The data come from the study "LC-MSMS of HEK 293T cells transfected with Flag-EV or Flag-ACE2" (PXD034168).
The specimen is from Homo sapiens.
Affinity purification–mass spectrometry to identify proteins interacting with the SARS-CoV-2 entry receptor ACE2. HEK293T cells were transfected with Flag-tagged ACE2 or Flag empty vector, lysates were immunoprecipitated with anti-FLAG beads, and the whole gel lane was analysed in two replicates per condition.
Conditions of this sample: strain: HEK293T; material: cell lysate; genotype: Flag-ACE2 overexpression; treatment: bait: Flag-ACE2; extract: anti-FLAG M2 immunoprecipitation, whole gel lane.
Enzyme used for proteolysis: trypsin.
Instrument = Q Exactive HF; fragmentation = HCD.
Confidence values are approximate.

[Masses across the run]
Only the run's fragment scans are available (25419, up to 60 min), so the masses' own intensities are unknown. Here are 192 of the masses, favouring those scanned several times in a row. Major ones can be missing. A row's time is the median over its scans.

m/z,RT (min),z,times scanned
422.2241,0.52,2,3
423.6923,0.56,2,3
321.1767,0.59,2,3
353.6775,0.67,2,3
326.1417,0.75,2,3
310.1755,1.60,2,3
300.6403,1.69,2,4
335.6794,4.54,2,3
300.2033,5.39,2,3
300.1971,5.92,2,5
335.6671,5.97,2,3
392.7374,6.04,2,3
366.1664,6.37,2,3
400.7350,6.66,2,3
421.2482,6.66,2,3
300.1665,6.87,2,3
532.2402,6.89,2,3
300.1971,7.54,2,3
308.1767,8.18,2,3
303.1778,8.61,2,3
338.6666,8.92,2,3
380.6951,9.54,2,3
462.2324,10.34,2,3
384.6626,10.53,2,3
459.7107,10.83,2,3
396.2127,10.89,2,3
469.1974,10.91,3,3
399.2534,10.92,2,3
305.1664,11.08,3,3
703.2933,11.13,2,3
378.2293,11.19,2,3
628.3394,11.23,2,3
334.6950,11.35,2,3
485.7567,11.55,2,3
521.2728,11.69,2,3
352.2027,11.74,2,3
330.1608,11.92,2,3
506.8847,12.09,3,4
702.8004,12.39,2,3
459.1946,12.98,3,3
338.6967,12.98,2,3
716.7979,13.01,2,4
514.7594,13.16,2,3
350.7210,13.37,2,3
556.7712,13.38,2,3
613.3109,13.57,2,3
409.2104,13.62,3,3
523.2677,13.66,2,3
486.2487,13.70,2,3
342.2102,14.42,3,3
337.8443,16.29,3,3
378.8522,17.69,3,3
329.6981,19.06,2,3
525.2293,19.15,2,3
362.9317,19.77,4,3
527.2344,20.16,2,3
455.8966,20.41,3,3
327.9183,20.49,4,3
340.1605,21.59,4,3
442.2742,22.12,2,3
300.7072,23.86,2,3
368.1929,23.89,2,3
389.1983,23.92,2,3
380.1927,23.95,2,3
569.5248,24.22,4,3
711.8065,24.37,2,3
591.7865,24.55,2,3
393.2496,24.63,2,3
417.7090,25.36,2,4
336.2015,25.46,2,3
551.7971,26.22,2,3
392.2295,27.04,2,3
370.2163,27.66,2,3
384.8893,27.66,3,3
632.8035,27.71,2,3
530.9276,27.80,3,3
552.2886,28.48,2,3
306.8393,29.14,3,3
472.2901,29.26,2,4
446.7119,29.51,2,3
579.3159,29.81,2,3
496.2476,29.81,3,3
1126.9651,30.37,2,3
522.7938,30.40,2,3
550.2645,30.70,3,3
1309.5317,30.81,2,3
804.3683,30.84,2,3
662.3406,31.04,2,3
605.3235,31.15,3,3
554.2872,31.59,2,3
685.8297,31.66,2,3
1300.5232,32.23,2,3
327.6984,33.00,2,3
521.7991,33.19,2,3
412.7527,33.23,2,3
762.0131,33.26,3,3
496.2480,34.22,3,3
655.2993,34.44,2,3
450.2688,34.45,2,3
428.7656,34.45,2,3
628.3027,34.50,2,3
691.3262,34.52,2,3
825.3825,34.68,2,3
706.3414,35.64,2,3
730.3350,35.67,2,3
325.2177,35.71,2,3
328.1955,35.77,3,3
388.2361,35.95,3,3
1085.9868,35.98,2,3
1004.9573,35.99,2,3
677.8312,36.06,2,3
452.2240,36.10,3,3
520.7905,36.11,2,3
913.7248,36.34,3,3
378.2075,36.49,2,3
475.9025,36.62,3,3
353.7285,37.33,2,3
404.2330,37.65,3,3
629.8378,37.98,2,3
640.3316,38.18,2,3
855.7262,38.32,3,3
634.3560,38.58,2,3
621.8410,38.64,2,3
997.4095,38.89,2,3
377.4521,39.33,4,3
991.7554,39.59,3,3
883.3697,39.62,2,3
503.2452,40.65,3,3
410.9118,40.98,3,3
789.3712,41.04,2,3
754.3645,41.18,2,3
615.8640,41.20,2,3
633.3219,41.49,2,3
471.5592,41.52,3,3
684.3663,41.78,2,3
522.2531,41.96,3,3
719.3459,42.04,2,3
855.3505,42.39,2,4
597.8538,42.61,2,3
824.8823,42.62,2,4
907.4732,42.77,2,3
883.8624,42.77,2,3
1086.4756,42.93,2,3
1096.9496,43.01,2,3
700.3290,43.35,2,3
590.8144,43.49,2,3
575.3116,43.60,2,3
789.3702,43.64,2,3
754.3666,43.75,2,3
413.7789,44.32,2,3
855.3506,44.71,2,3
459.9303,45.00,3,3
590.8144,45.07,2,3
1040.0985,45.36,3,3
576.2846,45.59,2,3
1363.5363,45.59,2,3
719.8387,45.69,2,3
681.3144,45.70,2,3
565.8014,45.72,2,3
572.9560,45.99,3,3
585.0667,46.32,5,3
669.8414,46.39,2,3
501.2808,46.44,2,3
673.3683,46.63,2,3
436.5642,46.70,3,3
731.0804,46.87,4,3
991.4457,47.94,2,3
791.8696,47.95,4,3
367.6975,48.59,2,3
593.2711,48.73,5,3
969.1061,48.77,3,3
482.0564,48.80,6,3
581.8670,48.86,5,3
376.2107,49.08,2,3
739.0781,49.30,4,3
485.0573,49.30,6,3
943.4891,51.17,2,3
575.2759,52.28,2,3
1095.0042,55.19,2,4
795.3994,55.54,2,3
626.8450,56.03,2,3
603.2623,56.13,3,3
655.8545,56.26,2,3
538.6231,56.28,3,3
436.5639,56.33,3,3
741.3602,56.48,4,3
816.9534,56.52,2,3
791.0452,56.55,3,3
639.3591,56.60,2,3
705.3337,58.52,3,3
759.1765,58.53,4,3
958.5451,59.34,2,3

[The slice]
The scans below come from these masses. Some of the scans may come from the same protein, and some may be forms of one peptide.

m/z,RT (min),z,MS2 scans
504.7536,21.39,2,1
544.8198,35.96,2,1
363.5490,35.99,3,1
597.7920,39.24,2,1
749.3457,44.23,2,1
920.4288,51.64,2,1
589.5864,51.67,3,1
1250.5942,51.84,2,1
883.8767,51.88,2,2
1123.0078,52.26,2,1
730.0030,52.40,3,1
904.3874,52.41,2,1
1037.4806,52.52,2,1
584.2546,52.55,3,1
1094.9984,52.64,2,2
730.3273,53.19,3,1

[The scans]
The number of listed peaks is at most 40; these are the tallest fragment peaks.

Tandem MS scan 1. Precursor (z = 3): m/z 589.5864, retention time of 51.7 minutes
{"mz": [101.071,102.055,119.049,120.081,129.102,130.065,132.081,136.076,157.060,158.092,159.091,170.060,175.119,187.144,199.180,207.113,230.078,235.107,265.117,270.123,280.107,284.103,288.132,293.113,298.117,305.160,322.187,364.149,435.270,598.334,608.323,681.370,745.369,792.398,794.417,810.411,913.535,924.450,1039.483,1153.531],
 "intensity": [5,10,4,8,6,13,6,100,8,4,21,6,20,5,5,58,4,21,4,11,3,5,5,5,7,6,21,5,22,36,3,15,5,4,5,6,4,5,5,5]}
Peak assignments:
ion	m/z
y1	175.119
y2	322.187
y3	435.270
y4	598.334
y5	745.369
b2	235.107
b3	364.149
y1-NH3	158.092
y2-NH3	305.160
y5-CH4SO	681.370
y6-CH4SO	810.411
y7-CH4SO	924.450
y8-CH4SO	1039.483
y9-CH4SO	1153.531
a2	207.113
int ND	230.078
int YE-CO	265.117
int YE	293.113
imm. E	102.055
imm. F	120.081
imm. Y	136.076
imm. W	159.091
Putative IDs:
1. AYEWNDNEM[Oxidation]YLFR (secure, 99%)
Source protein: Angiotensin-converting enzyme 2 (ACE2, Q9BYF1)

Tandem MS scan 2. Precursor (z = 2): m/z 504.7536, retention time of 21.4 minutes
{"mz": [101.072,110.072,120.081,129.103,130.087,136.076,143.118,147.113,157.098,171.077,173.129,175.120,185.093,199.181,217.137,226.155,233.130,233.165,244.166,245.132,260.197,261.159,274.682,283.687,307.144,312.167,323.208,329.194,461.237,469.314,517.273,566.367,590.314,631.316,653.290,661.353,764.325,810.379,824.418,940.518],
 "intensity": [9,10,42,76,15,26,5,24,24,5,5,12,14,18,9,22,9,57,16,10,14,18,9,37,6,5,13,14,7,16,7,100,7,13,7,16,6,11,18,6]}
Peak assignments:
ion	m/z
y1	147.113
y2	260.197
y5	590.314
y6	661.353
y7	824.418
y8++	461.237
b2	185.093
y1-H2O	129.103
y1-NH3	130.087
a2	157.098
imm. Q	101.072
imm. Y	136.076
Putative IDs:
1. SPYADQSIK (secure, 99%)
Source protein: Angiotensin-converting enzyme 2 (ACE2, Q9BYF1)

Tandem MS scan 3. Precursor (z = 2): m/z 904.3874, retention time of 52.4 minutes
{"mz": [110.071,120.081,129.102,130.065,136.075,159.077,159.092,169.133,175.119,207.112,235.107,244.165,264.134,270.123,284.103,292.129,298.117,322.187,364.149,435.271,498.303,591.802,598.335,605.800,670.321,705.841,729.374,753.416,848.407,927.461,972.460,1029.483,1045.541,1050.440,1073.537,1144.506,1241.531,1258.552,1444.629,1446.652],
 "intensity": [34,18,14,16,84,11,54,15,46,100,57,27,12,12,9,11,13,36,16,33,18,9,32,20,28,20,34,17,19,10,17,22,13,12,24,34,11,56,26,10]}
Peak assignments:
ion	m/z
y1	175.119
y2	322.187
y3	435.271
y4	598.335
y5	729.374
y7	1029.483
y8	1144.506
y9	1258.552
y10	1444.629
b2	235.107
b3	364.149
y9-NH3	1241.531
a2	207.112
imm. F	120.081
imm. Y	136.075
imm. W	159.092
Putative IDs:
1. AYEWNDNE[Carbamidomethyl]MYLFR (uncertain, 40%)
2. AYEWND[Carbamidomethyl]NEMYLFR (outside chance, 35%)
3. none of these (outside chance, 25%)
These differ only in where the modification sits.
Source protein: Angiotensin-converting enzyme 2 (ACE2, Q9BYF1), if the peptide is right

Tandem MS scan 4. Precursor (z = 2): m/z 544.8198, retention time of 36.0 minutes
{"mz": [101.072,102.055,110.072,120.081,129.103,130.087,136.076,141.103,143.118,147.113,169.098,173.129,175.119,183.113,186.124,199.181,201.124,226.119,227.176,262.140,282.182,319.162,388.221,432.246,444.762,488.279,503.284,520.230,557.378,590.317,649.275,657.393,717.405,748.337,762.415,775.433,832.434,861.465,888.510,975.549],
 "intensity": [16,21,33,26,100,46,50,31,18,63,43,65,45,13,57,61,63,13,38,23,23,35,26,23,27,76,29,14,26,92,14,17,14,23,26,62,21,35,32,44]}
Peak assignments:
ion	m/z
y1	147.113
y2	262.140
y3	319.162
y4	432.246
y5	503.284
y6	590.317
y7	775.433
y7++	388.221
y8	888.510
y8++	444.762
y9	975.549
y9++	488.279
b2	201.124
b6	657.393
y1-H2O	129.103
y1-NH3	130.087
b2-H2O	183.113
a2	173.129
Putative IDs:
1. ISLK[Carbamidomethyl]SALGDK (probable, 90%)
Source protein: Angiotensin-converting enzyme 2 (ACE2, Q9BYF1)

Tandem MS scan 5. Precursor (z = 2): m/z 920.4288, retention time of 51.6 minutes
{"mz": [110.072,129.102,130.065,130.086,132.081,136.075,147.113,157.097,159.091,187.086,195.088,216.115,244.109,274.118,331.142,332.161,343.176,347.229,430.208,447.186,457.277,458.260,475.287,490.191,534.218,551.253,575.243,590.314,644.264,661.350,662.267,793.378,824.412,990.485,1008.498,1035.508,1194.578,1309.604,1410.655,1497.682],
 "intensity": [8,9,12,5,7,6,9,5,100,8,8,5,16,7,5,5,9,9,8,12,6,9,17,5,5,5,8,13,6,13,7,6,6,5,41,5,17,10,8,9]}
Compared with scan 2, the neutral mass is about 831.35 Da heavier. Shared peaks include that scan's y1, y5, y6 and y7.
Peak assignments:
ion	m/z
y1	147.113
y3	347.229
y4	475.287
y5	590.314
y6	661.350
y7	824.412
y9	1008.498
y10	1194.578
y11	1309.604
y12	1410.655
y13	1497.682
b2	157.097
b3	343.176
b4	430.208
y1-NH3	130.086
y4-H2O	457.277
y4-NH3	458.260
y9-H2O	990.485
a2	129.102
int GW	244.109
int WS	274.118
int GWS	331.142
int PYA	332.161
int PYAD	447.186
int WSTD	490.191
int PYADQ	575.243
imm. Y	136.075
imm. W	159.091
Putative IDs:
1. VGWSTDWSPYADQSIK (secure, 98%)
Source protein: Angiotensin-converting enzyme 2 (ACE2, Q9BYF1)

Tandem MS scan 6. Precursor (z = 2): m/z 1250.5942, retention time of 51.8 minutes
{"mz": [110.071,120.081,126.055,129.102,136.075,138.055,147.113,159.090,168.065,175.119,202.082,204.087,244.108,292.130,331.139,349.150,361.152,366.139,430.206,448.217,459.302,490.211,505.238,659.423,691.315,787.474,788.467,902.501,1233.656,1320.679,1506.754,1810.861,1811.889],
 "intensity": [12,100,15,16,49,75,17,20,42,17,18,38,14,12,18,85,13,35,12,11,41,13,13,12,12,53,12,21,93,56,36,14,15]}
Peak assignments:
ion	m/z
y1	175.119
y3	459.302
y5	659.423
y6	787.474
y7	902.501
y10	1233.656
y11	1320.679
y12	1506.754
b2	202.082
b3	349.150
b4	448.217
b5	505.238
b6	691.315
b3-H2O	331.139
b4-H2O	430.206
int GW	244.108
imm. F	120.081
imm. Y	136.075
imm. W	159.090
Putative IDs:
1. NSFVGWSTDWSPYADQSIK[Carbamidomethyl]VR (favoured, 75%)
2. none of these (outside chance, 25%)
Source protein: Angiotensin-converting enzyme 2 (ACE2, Q9BYF1), if the peptide is right

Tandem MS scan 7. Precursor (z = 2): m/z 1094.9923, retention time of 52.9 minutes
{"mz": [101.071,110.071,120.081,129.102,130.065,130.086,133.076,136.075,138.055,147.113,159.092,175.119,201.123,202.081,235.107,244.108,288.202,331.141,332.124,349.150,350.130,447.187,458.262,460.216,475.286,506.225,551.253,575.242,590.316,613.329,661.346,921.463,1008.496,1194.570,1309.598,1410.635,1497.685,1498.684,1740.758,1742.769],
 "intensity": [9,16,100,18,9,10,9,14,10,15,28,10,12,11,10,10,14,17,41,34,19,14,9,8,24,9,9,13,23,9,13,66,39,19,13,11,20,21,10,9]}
Compared with scan 5, the neutral mass is about 349.13 Da heavier. The peaks in common include that scan's y4, y5, y6, y9, y10, y11, y12 and y13. Moved by the same mass: scan 5's b2 to 506.225 (b5 here).
Peak assignments:
ion	m/z
y1	147.113
y4	475.286
y5	590.316
y6	661.346
y8	921.463
y9	1008.496
y10	1194.570
y11	1309.598
y12	1410.635
y13	1497.685
y15	1740.758
b3	350.130
b5	506.225
y1-H2O	129.102
y1-NH3	130.086
y4-NH3	458.262
b3-H2O	332.124
int SI	201.123
int SF	235.107
int GW	244.108
int GWS	331.141
int PYAD	447.187
int PYADQ	575.242
imm. Q	101.071
imm. F	120.081
imm. Y	136.075
imm. W	159.092
y13 M+1	1498.684
Putative IDs:
1. N[Deamidated]SFVGWSTDWSPYADQSIK (favoured, 70%)
2. none of these (outside chance, 30%)
Source protein: Angiotensin-converting enzyme 2 (ACE2, Q9BYF1), if the peptide is right

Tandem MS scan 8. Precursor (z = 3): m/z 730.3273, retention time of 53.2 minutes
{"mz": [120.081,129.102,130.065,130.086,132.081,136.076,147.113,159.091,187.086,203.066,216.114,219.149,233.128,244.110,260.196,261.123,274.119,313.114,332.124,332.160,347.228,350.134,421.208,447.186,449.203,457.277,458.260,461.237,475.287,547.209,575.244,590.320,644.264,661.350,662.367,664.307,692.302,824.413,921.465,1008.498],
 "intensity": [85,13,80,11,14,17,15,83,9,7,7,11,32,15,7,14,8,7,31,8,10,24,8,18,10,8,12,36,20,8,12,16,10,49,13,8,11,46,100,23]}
Against scan 5, the neutral mass is about 349.12 Da heavier. Shared peaks include that scan's y1, y3, y4, y6, y7 and y9. Moved by the same mass: that scan's b3 to 692.302 (b6 here).
Peak assignments:
ion	m/z
y1	147.113
y2	260.196
y3	347.228
y4	475.287
y6	661.350
y7	824.413
y8	921.465
y8++	461.237
y9	1008.498
b2	203.066
b3	350.134
b4	449.203
b6	692.302
y1-H2O	129.102
y1-NH3	130.086
y4-H2O	457.277
y4-NH3	458.260
b3-H2O	332.124
a4	421.208
a6	664.307
int GW-CO	216.114
int PY-CO	233.128
int GW	244.110
int PY	261.123
int WS	274.119
int PYA	332.160
int PYAD	447.186
int PYADQ	575.244
imm. F	120.081
imm. Y	136.076
imm. W	159.091
Putative IDs:
1. N[Deamidated]SFVGWSTDWSPYADQSIK (secure, 98%)
Source protein: Angiotensin-converting enzyme 2 (ACE2, Q9BYF1)

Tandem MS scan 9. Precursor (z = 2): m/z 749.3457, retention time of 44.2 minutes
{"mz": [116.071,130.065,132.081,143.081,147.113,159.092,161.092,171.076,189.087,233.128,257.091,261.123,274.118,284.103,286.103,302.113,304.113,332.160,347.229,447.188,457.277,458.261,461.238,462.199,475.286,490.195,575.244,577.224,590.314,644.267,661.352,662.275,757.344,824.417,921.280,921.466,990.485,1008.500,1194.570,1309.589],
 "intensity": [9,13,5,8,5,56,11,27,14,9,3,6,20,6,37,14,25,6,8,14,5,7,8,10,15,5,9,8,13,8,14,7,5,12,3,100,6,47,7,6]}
Relative to scan 5, this peptide measures about 342.17 Da lighter. The peaks in common include scan 5's y1, y3, y4, y5, y6, y7, y9 and y10.
Peak assignments:
ion	m/z
y1	147.113
y3	347.229
y4	475.286
y5	590.314
y6	661.352
y7	824.417
y8	921.466
y8++	461.238
y9	1008.500
y10	1194.570
b2	189.087
b3	304.113
b4	490.195
b5	577.224
y4-H2O	457.277
y4-NH3	458.261
y9-H2O	990.485
b2-H2O	171.076
b3-H2O	286.103
a2	161.092
a4	462.199
int PY-CO	233.128
int PY	261.123
int WS	274.118
int DW	302.113
int PYA	332.160
int PYAD	447.188
int PYADQ	575.244
int PYADQS	662.275
imm. W	159.092
Putative IDs:
1. STDWSPYADQSIK (secure, 99%)
Source protein: Angiotensin-converting enzyme 2 (ACE2, Q9BYF1)

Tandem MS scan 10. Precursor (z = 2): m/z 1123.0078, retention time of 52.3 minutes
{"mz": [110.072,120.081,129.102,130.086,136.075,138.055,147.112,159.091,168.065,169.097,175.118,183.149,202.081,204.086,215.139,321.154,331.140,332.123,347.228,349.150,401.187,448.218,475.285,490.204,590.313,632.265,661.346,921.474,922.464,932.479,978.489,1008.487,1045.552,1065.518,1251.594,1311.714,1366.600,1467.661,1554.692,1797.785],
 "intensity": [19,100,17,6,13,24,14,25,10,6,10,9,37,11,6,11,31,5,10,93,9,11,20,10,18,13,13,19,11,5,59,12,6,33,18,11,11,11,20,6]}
Peak assignments: no ion series assigned
Putative IDs: unassigned

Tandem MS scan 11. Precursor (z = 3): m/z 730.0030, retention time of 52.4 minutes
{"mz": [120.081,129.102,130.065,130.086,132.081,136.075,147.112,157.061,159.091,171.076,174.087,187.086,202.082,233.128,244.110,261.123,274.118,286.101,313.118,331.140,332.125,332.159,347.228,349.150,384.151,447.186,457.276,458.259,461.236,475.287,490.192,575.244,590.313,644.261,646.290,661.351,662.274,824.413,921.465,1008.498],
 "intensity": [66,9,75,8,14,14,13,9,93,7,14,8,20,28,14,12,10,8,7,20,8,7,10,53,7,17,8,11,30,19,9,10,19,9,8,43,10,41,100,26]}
Relative to scan 8, this peptide measures about 0.97 Da lighter. The peaks in common include that scan's y1, y3, y4, y6, y7, y8, y8++ and y9.
Peak assignments:
ion	m/z
y1	147.112
y3	347.228
y4	475.287
y5	590.313
y6	661.351
y7	824.413
y8	921.465
y8++	461.236
y9	1008.498
b2	202.082
b3	349.150
y1-H2O	129.102
y1-NH3	130.086
y4-H2O	457.276
y4-NH3	458.259
b3-H2O	331.140
b3-NH3	332.125
a2	174.087
int PY-CO	233.128
int GW	244.110
int PY	261.123
int WS	274.118
int PYA	332.159
int PYAD	447.186
int WSTD	490.192
int PYADQ	575.244
int PYADQS	662.274
imm. F	120.081
imm. Y	136.075
imm. W	159.091
Putative IDs:
1. NSFVGWSTDWSPYADQSIK (secure, 99%)
Source protein: Angiotensin-converting enzyme 2 (ACE2, Q9BYF1)

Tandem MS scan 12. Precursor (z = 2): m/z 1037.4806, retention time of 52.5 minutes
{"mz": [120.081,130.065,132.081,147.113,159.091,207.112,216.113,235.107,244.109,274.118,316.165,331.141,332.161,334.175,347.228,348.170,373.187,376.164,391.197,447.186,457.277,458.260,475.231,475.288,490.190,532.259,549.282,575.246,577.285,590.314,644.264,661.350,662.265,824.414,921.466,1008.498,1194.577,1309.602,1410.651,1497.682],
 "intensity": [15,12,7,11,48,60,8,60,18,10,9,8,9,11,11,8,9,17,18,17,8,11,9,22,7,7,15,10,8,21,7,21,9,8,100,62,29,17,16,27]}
Against scan 11, the neutral mass is about 114.04 Da lighter. Shared peaks include that scan's y1, y3, y4, y5, y6, y7, y8 and y9. Shifted by that mass: that scan's b3 to 235.107 (b2 here).
Peak assignments:
ion	m/z
y1	147.113
y3	347.228
y4	475.288
y5	590.314
y6	661.350
y7	824.414
y8	921.466
y9	1008.498
y10	1194.577
y11	1309.602
y12	1410.651
y13	1497.682
b2	235.107
b3	334.175
b4	391.197
y4-H2O	457.277
y4-NH3	458.260
b3-H2O	316.165
b4-H2O	373.187
a2	207.112
int GW-CO	216.113
int GW	244.109
int WS	274.118
int GWS	331.141
int PYA	332.161
int PYAD	447.186
int WSTD	490.190
int PYADQ	575.246
imm. F	120.081
imm. W	159.091
Putative IDs:
1. SFVGWSTDWSPYADQSIK (secure, 99%)
Source protein: Angiotensin-converting enzyme 2 (ACE2, Q9BYF1)

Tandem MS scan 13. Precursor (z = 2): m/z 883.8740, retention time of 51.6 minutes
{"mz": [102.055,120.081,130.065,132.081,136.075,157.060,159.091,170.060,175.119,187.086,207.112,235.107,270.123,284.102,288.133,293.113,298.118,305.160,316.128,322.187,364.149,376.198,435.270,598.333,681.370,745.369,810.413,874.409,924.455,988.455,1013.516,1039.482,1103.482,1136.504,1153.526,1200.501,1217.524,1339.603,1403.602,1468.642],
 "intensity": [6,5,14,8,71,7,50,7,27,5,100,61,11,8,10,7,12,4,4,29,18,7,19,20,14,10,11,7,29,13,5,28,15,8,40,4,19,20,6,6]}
The same neutral mass as scan 1, at another charge and at about the same time. Shared peaks include scan 1's b2, b3, y1, y2, y3, y4 and y5.
Peak assignments:
ion	m/z
y1	175.119
y2	322.187
y3	435.270
y4	598.333
y5	745.369
y6	874.409
y7	988.455
y8	1103.482
y9	1217.524
y10	1403.602
b2	235.107
b3	364.149
y2-NH3	305.160
y5-CH4SO	681.370
y6-CH4SO	810.413
y7-CH4SO	924.455
y8-CH4SO	1039.482
y9-CH4SO	1153.526
y9-NH3	1200.501
y10-CH4SO	1339.603
y11-CH4SO	1468.642
a2	207.112
int EW-CO	288.133
int YE	293.113
int EW-H2O	298.118
int EW	316.128
imm. E	102.055
imm. F	120.081
imm. Y	136.075
imm. W	159.091
Putative IDs:
1. AYEWNDNEM[Oxidation]YLFR (secure, 99%)
Source protein: Angiotensin-converting enzyme 2 (ACE2, Q9BYF1)

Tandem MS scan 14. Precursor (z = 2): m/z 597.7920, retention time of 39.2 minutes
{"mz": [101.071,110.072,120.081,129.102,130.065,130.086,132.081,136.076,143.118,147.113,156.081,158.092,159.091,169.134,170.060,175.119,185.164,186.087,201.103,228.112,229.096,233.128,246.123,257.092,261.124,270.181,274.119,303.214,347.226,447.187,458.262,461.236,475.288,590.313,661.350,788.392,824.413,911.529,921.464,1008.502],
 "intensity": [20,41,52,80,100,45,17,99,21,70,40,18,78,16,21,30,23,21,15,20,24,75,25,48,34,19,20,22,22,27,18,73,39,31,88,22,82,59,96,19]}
Compared with scan 2, the neutral mass is about 186.08 Da heavier. Recurring here: scan 2's y1, y5, y6, y7 and y8++.
Peak assignments:
ion	m/z
y1	147.113
y3	347.226
y4	475.288
y5	590.313
y6	661.350
y7	824.413
y8	921.464
y8++	461.236
y9	1008.502
b2	274.119
y1-H2O	129.102
y1-NH3	130.086
y4-NH3	458.262
a2	246.123
int PY-CO	233.128
int PY	261.124
int PYAD	447.187
imm. Q	101.071
imm. Y	136.076
imm. W	159.091
Putative IDs:
1. WSPYADQSIK (secure, 99%)
Source protein: Angiotensin-converting enzyme 2 (ACE2, Q9BYF1)

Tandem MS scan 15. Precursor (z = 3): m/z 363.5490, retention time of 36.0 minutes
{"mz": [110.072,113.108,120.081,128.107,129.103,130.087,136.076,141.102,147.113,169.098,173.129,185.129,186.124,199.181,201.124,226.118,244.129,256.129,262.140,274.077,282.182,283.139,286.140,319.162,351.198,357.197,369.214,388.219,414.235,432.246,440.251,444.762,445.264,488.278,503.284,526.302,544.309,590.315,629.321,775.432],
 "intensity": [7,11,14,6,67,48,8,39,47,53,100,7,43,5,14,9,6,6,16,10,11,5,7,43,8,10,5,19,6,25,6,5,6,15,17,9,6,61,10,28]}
The same neutral mass as scan 4, in a different charge state and at about the same time. Recurring here: scan 4's y3, y4, y5, y6, y7, y7++, y8++ and y9++.
Peak assignments:
ion	m/z
y1	147.113
y2	262.140
y3	319.162
y4	432.246
y5	503.284
y6	590.315
y7	775.432
y7++	388.219
y8++	444.762
y9++	488.278
b2	201.124
y1-H2O	129.103
y1-NH3	130.087
y2-H2O	244.129
y4-H2O	414.235
a2	173.129
int AL	185.129
int LGD	286.140
y8++ M+1	445.264
Putative IDs:
1. ISLK[Carbamidomethyl]SALGDK (probable, 90%)
Source protein: Angiotensin-converting enzyme 2 (ACE2, Q9BYF1)

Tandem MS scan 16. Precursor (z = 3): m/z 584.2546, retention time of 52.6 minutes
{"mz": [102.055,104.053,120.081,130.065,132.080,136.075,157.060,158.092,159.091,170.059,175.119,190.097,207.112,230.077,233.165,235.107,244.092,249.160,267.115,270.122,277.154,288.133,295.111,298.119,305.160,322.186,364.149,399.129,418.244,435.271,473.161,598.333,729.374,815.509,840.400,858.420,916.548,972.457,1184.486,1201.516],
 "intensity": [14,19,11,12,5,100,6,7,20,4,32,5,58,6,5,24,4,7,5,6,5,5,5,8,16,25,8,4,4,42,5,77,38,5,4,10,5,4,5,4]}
Relative to scan 13, the neutral mass is about 15.99 Da lighter. Shared peaks include that scan's b2, b3, y1, y2, y3 and y4. Moved by the same mass: scan 13's y5 to 729.374, y6 to 858.420, y7 to 972.457.
Peak assignments:
ion	m/z
y1	175.119
y2	322.186
y3	435.271
y4	598.333
y5	729.374
y6	858.420
y7	972.457
b2	235.107
b3	364.149
y1-NH3	158.092
y2-NH3	305.160
y3-NH3	418.244
y6-H2O	840.400
a2	207.112
int ND	230.077
int NE	244.092
int YL-CO	249.160
int MY-CO	267.115
int YL	277.154
int MY	295.111
int NDNE	473.161
imm. E	102.055
imm. M	104.053
imm. F	120.081
imm. Y	136.075
imm. W	159.091
Putative IDs:
1. AYEWNDNEMYLFR (secure, 99%)
Source protein: Angiotensin-converting enzyme 2 (ACE2, Q9BYF1)

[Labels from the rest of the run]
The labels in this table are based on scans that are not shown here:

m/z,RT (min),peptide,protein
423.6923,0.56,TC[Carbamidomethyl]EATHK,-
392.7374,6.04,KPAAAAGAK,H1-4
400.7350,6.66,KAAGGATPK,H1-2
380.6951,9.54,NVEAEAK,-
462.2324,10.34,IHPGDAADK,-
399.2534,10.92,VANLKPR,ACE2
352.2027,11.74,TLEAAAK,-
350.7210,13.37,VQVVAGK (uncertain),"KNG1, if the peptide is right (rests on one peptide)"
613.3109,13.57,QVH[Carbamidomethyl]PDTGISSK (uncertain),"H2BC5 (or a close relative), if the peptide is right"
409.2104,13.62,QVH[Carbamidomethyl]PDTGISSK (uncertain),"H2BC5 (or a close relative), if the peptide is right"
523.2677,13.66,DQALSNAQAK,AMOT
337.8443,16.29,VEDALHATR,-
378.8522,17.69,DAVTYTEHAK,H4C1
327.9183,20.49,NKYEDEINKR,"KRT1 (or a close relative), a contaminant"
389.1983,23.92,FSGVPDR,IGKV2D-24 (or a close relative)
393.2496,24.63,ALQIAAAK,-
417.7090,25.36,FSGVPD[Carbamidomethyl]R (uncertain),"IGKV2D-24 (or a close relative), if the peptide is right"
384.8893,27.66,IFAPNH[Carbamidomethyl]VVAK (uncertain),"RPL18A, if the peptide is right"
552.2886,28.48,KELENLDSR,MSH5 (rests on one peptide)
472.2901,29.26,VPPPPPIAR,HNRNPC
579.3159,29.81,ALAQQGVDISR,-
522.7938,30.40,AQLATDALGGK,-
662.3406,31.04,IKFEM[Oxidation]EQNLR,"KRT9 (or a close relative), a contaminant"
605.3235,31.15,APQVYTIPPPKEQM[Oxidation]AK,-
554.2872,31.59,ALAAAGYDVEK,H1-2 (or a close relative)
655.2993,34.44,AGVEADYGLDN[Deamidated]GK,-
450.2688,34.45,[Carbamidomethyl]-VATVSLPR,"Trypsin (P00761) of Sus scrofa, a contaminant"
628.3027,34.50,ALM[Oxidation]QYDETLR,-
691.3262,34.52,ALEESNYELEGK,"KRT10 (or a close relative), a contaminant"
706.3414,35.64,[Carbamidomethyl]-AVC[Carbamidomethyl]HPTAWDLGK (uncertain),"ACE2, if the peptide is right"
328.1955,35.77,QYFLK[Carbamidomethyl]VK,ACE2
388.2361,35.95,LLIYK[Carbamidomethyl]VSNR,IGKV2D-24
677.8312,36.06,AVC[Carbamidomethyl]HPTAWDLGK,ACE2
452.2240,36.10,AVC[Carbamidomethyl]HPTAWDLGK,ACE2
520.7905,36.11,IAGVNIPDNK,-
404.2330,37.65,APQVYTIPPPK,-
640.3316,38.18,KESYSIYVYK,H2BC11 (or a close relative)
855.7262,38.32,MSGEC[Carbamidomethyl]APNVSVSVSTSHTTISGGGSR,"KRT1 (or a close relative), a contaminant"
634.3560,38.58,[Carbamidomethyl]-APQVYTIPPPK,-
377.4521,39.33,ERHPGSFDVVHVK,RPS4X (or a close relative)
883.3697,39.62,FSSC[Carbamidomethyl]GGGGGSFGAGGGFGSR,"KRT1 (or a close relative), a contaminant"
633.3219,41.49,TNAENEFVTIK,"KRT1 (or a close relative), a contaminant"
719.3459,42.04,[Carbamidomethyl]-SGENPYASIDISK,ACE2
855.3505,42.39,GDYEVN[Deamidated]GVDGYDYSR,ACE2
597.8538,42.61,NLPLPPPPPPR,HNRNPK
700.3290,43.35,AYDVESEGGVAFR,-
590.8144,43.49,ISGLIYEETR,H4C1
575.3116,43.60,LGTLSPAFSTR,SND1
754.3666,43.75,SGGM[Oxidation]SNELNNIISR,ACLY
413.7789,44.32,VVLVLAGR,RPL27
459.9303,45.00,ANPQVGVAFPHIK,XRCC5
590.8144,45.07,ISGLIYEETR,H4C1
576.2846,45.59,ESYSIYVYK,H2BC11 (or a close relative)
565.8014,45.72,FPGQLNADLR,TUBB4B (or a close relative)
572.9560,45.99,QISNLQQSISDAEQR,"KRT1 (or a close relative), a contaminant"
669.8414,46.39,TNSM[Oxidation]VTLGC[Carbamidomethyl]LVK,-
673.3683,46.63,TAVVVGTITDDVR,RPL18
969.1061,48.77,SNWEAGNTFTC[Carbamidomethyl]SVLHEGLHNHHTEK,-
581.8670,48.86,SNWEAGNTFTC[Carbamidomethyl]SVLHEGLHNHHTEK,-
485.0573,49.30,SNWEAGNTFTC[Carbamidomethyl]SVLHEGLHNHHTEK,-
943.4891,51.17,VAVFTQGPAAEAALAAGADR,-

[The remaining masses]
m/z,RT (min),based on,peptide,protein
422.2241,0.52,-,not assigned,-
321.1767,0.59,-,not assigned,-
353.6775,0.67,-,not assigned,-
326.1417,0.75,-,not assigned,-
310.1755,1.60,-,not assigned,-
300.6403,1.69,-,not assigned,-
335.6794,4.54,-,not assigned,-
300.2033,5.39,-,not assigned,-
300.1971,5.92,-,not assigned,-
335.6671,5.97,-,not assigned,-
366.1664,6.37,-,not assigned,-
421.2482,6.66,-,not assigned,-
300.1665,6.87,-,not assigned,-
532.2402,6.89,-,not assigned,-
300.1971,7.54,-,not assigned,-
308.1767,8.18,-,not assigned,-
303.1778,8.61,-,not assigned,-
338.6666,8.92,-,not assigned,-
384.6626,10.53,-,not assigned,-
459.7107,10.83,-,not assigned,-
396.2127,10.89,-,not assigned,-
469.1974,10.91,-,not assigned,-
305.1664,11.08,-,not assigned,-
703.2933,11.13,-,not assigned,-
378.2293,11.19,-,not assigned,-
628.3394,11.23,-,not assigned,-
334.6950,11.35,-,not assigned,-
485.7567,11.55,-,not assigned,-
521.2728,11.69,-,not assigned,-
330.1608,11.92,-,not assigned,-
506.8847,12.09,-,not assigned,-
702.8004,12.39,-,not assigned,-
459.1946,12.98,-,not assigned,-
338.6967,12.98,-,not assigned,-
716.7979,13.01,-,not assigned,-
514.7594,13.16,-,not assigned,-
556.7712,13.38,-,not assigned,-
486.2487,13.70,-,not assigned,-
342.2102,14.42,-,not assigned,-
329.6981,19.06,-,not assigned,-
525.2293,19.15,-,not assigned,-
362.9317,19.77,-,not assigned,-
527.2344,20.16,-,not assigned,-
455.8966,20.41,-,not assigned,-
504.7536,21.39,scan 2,SPYADQSIK,ACE2
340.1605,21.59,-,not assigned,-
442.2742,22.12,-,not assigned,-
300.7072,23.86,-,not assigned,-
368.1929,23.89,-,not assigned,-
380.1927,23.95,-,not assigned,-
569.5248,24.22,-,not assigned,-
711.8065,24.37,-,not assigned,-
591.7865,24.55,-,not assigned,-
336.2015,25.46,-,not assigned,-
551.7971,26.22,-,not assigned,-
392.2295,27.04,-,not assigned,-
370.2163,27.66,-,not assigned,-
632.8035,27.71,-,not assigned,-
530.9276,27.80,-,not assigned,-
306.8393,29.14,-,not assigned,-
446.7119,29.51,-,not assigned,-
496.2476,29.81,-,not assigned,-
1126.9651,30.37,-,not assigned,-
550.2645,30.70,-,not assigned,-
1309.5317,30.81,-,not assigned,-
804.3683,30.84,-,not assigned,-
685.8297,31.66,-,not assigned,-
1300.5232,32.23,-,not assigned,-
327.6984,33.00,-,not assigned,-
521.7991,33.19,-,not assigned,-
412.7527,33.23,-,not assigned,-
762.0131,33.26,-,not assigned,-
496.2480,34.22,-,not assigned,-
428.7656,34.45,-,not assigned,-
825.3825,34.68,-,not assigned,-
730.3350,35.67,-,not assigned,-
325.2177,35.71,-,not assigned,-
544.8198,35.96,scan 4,ISLK[Carbamidomethyl]SALGDK,ACE2
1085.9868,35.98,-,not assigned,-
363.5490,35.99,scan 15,ISLK[Carbamidomethyl]SALGDK,ACE2
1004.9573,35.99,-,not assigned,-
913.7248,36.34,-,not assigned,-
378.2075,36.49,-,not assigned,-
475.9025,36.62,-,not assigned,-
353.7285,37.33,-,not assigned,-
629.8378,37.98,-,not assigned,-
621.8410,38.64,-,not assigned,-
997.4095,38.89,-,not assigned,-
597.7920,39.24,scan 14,WSPYADQSIK,ACE2
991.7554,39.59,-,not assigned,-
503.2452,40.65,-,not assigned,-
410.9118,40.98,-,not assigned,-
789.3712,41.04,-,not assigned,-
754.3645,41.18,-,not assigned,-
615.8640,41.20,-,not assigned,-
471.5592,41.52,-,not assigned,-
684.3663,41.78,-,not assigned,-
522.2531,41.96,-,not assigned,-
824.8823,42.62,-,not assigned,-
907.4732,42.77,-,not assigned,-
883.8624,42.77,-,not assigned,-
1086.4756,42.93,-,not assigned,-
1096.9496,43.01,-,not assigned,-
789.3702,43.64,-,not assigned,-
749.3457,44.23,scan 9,STDWSPYADQSIK,ACE2
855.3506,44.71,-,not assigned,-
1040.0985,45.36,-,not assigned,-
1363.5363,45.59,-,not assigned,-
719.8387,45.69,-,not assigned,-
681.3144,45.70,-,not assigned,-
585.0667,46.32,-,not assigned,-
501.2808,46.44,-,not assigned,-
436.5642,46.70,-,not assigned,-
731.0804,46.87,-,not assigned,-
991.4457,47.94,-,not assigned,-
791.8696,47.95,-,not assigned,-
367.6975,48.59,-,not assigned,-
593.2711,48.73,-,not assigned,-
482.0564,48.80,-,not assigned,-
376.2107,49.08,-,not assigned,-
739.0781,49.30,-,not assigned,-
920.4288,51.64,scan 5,VGWSTDWSPYADQSIK,ACE2
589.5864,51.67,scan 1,AYEWNDNEM[Oxidation]YLFR,ACE2
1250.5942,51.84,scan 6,NSFVGWSTDWSPYADQSIK[Carbamidomethyl]VR (uncertain),"ACE2, if the peptide is right"
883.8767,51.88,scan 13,AYEWNDNEM[Oxidation]YLFR,ACE2
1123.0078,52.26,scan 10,not assigned,-
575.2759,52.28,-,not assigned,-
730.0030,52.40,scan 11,NSFVGWSTDWSPYADQSIK,ACE2
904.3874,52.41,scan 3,AYEWNDNE[Carbamidomethyl]MYLFR (only a guess),"ACE2, if the peptide is right"
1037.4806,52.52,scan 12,SFVGWSTDWSPYADQSIK,ACE2
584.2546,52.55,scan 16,AYEWNDNEMYLFR,ACE2
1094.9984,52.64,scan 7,N[Deamidated]SFVGWSTDWSPYADQSIK (uncertain),"ACE2, if the peptide is right"
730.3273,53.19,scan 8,N[Deamidated]SFVGWSTDWSPYADQSIK,ACE2
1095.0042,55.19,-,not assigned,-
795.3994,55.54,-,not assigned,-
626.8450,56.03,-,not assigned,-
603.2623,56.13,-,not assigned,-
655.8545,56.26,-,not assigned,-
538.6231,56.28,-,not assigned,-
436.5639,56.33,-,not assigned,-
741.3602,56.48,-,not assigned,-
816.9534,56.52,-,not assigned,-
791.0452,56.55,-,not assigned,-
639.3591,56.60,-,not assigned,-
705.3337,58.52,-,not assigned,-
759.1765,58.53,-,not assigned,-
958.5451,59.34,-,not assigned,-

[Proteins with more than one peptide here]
- Scans 1, 2, 4, 5, 8, 9, 11, 12, 13, 14, 15 and 16: 8 peptides of Angiotensin-converting enzyme 2 (ACE2, Q9BYF1). These scans cover residues 601-619 and 622-644 of its 805 residues. Scans 3, 6 and 7 may belong here too.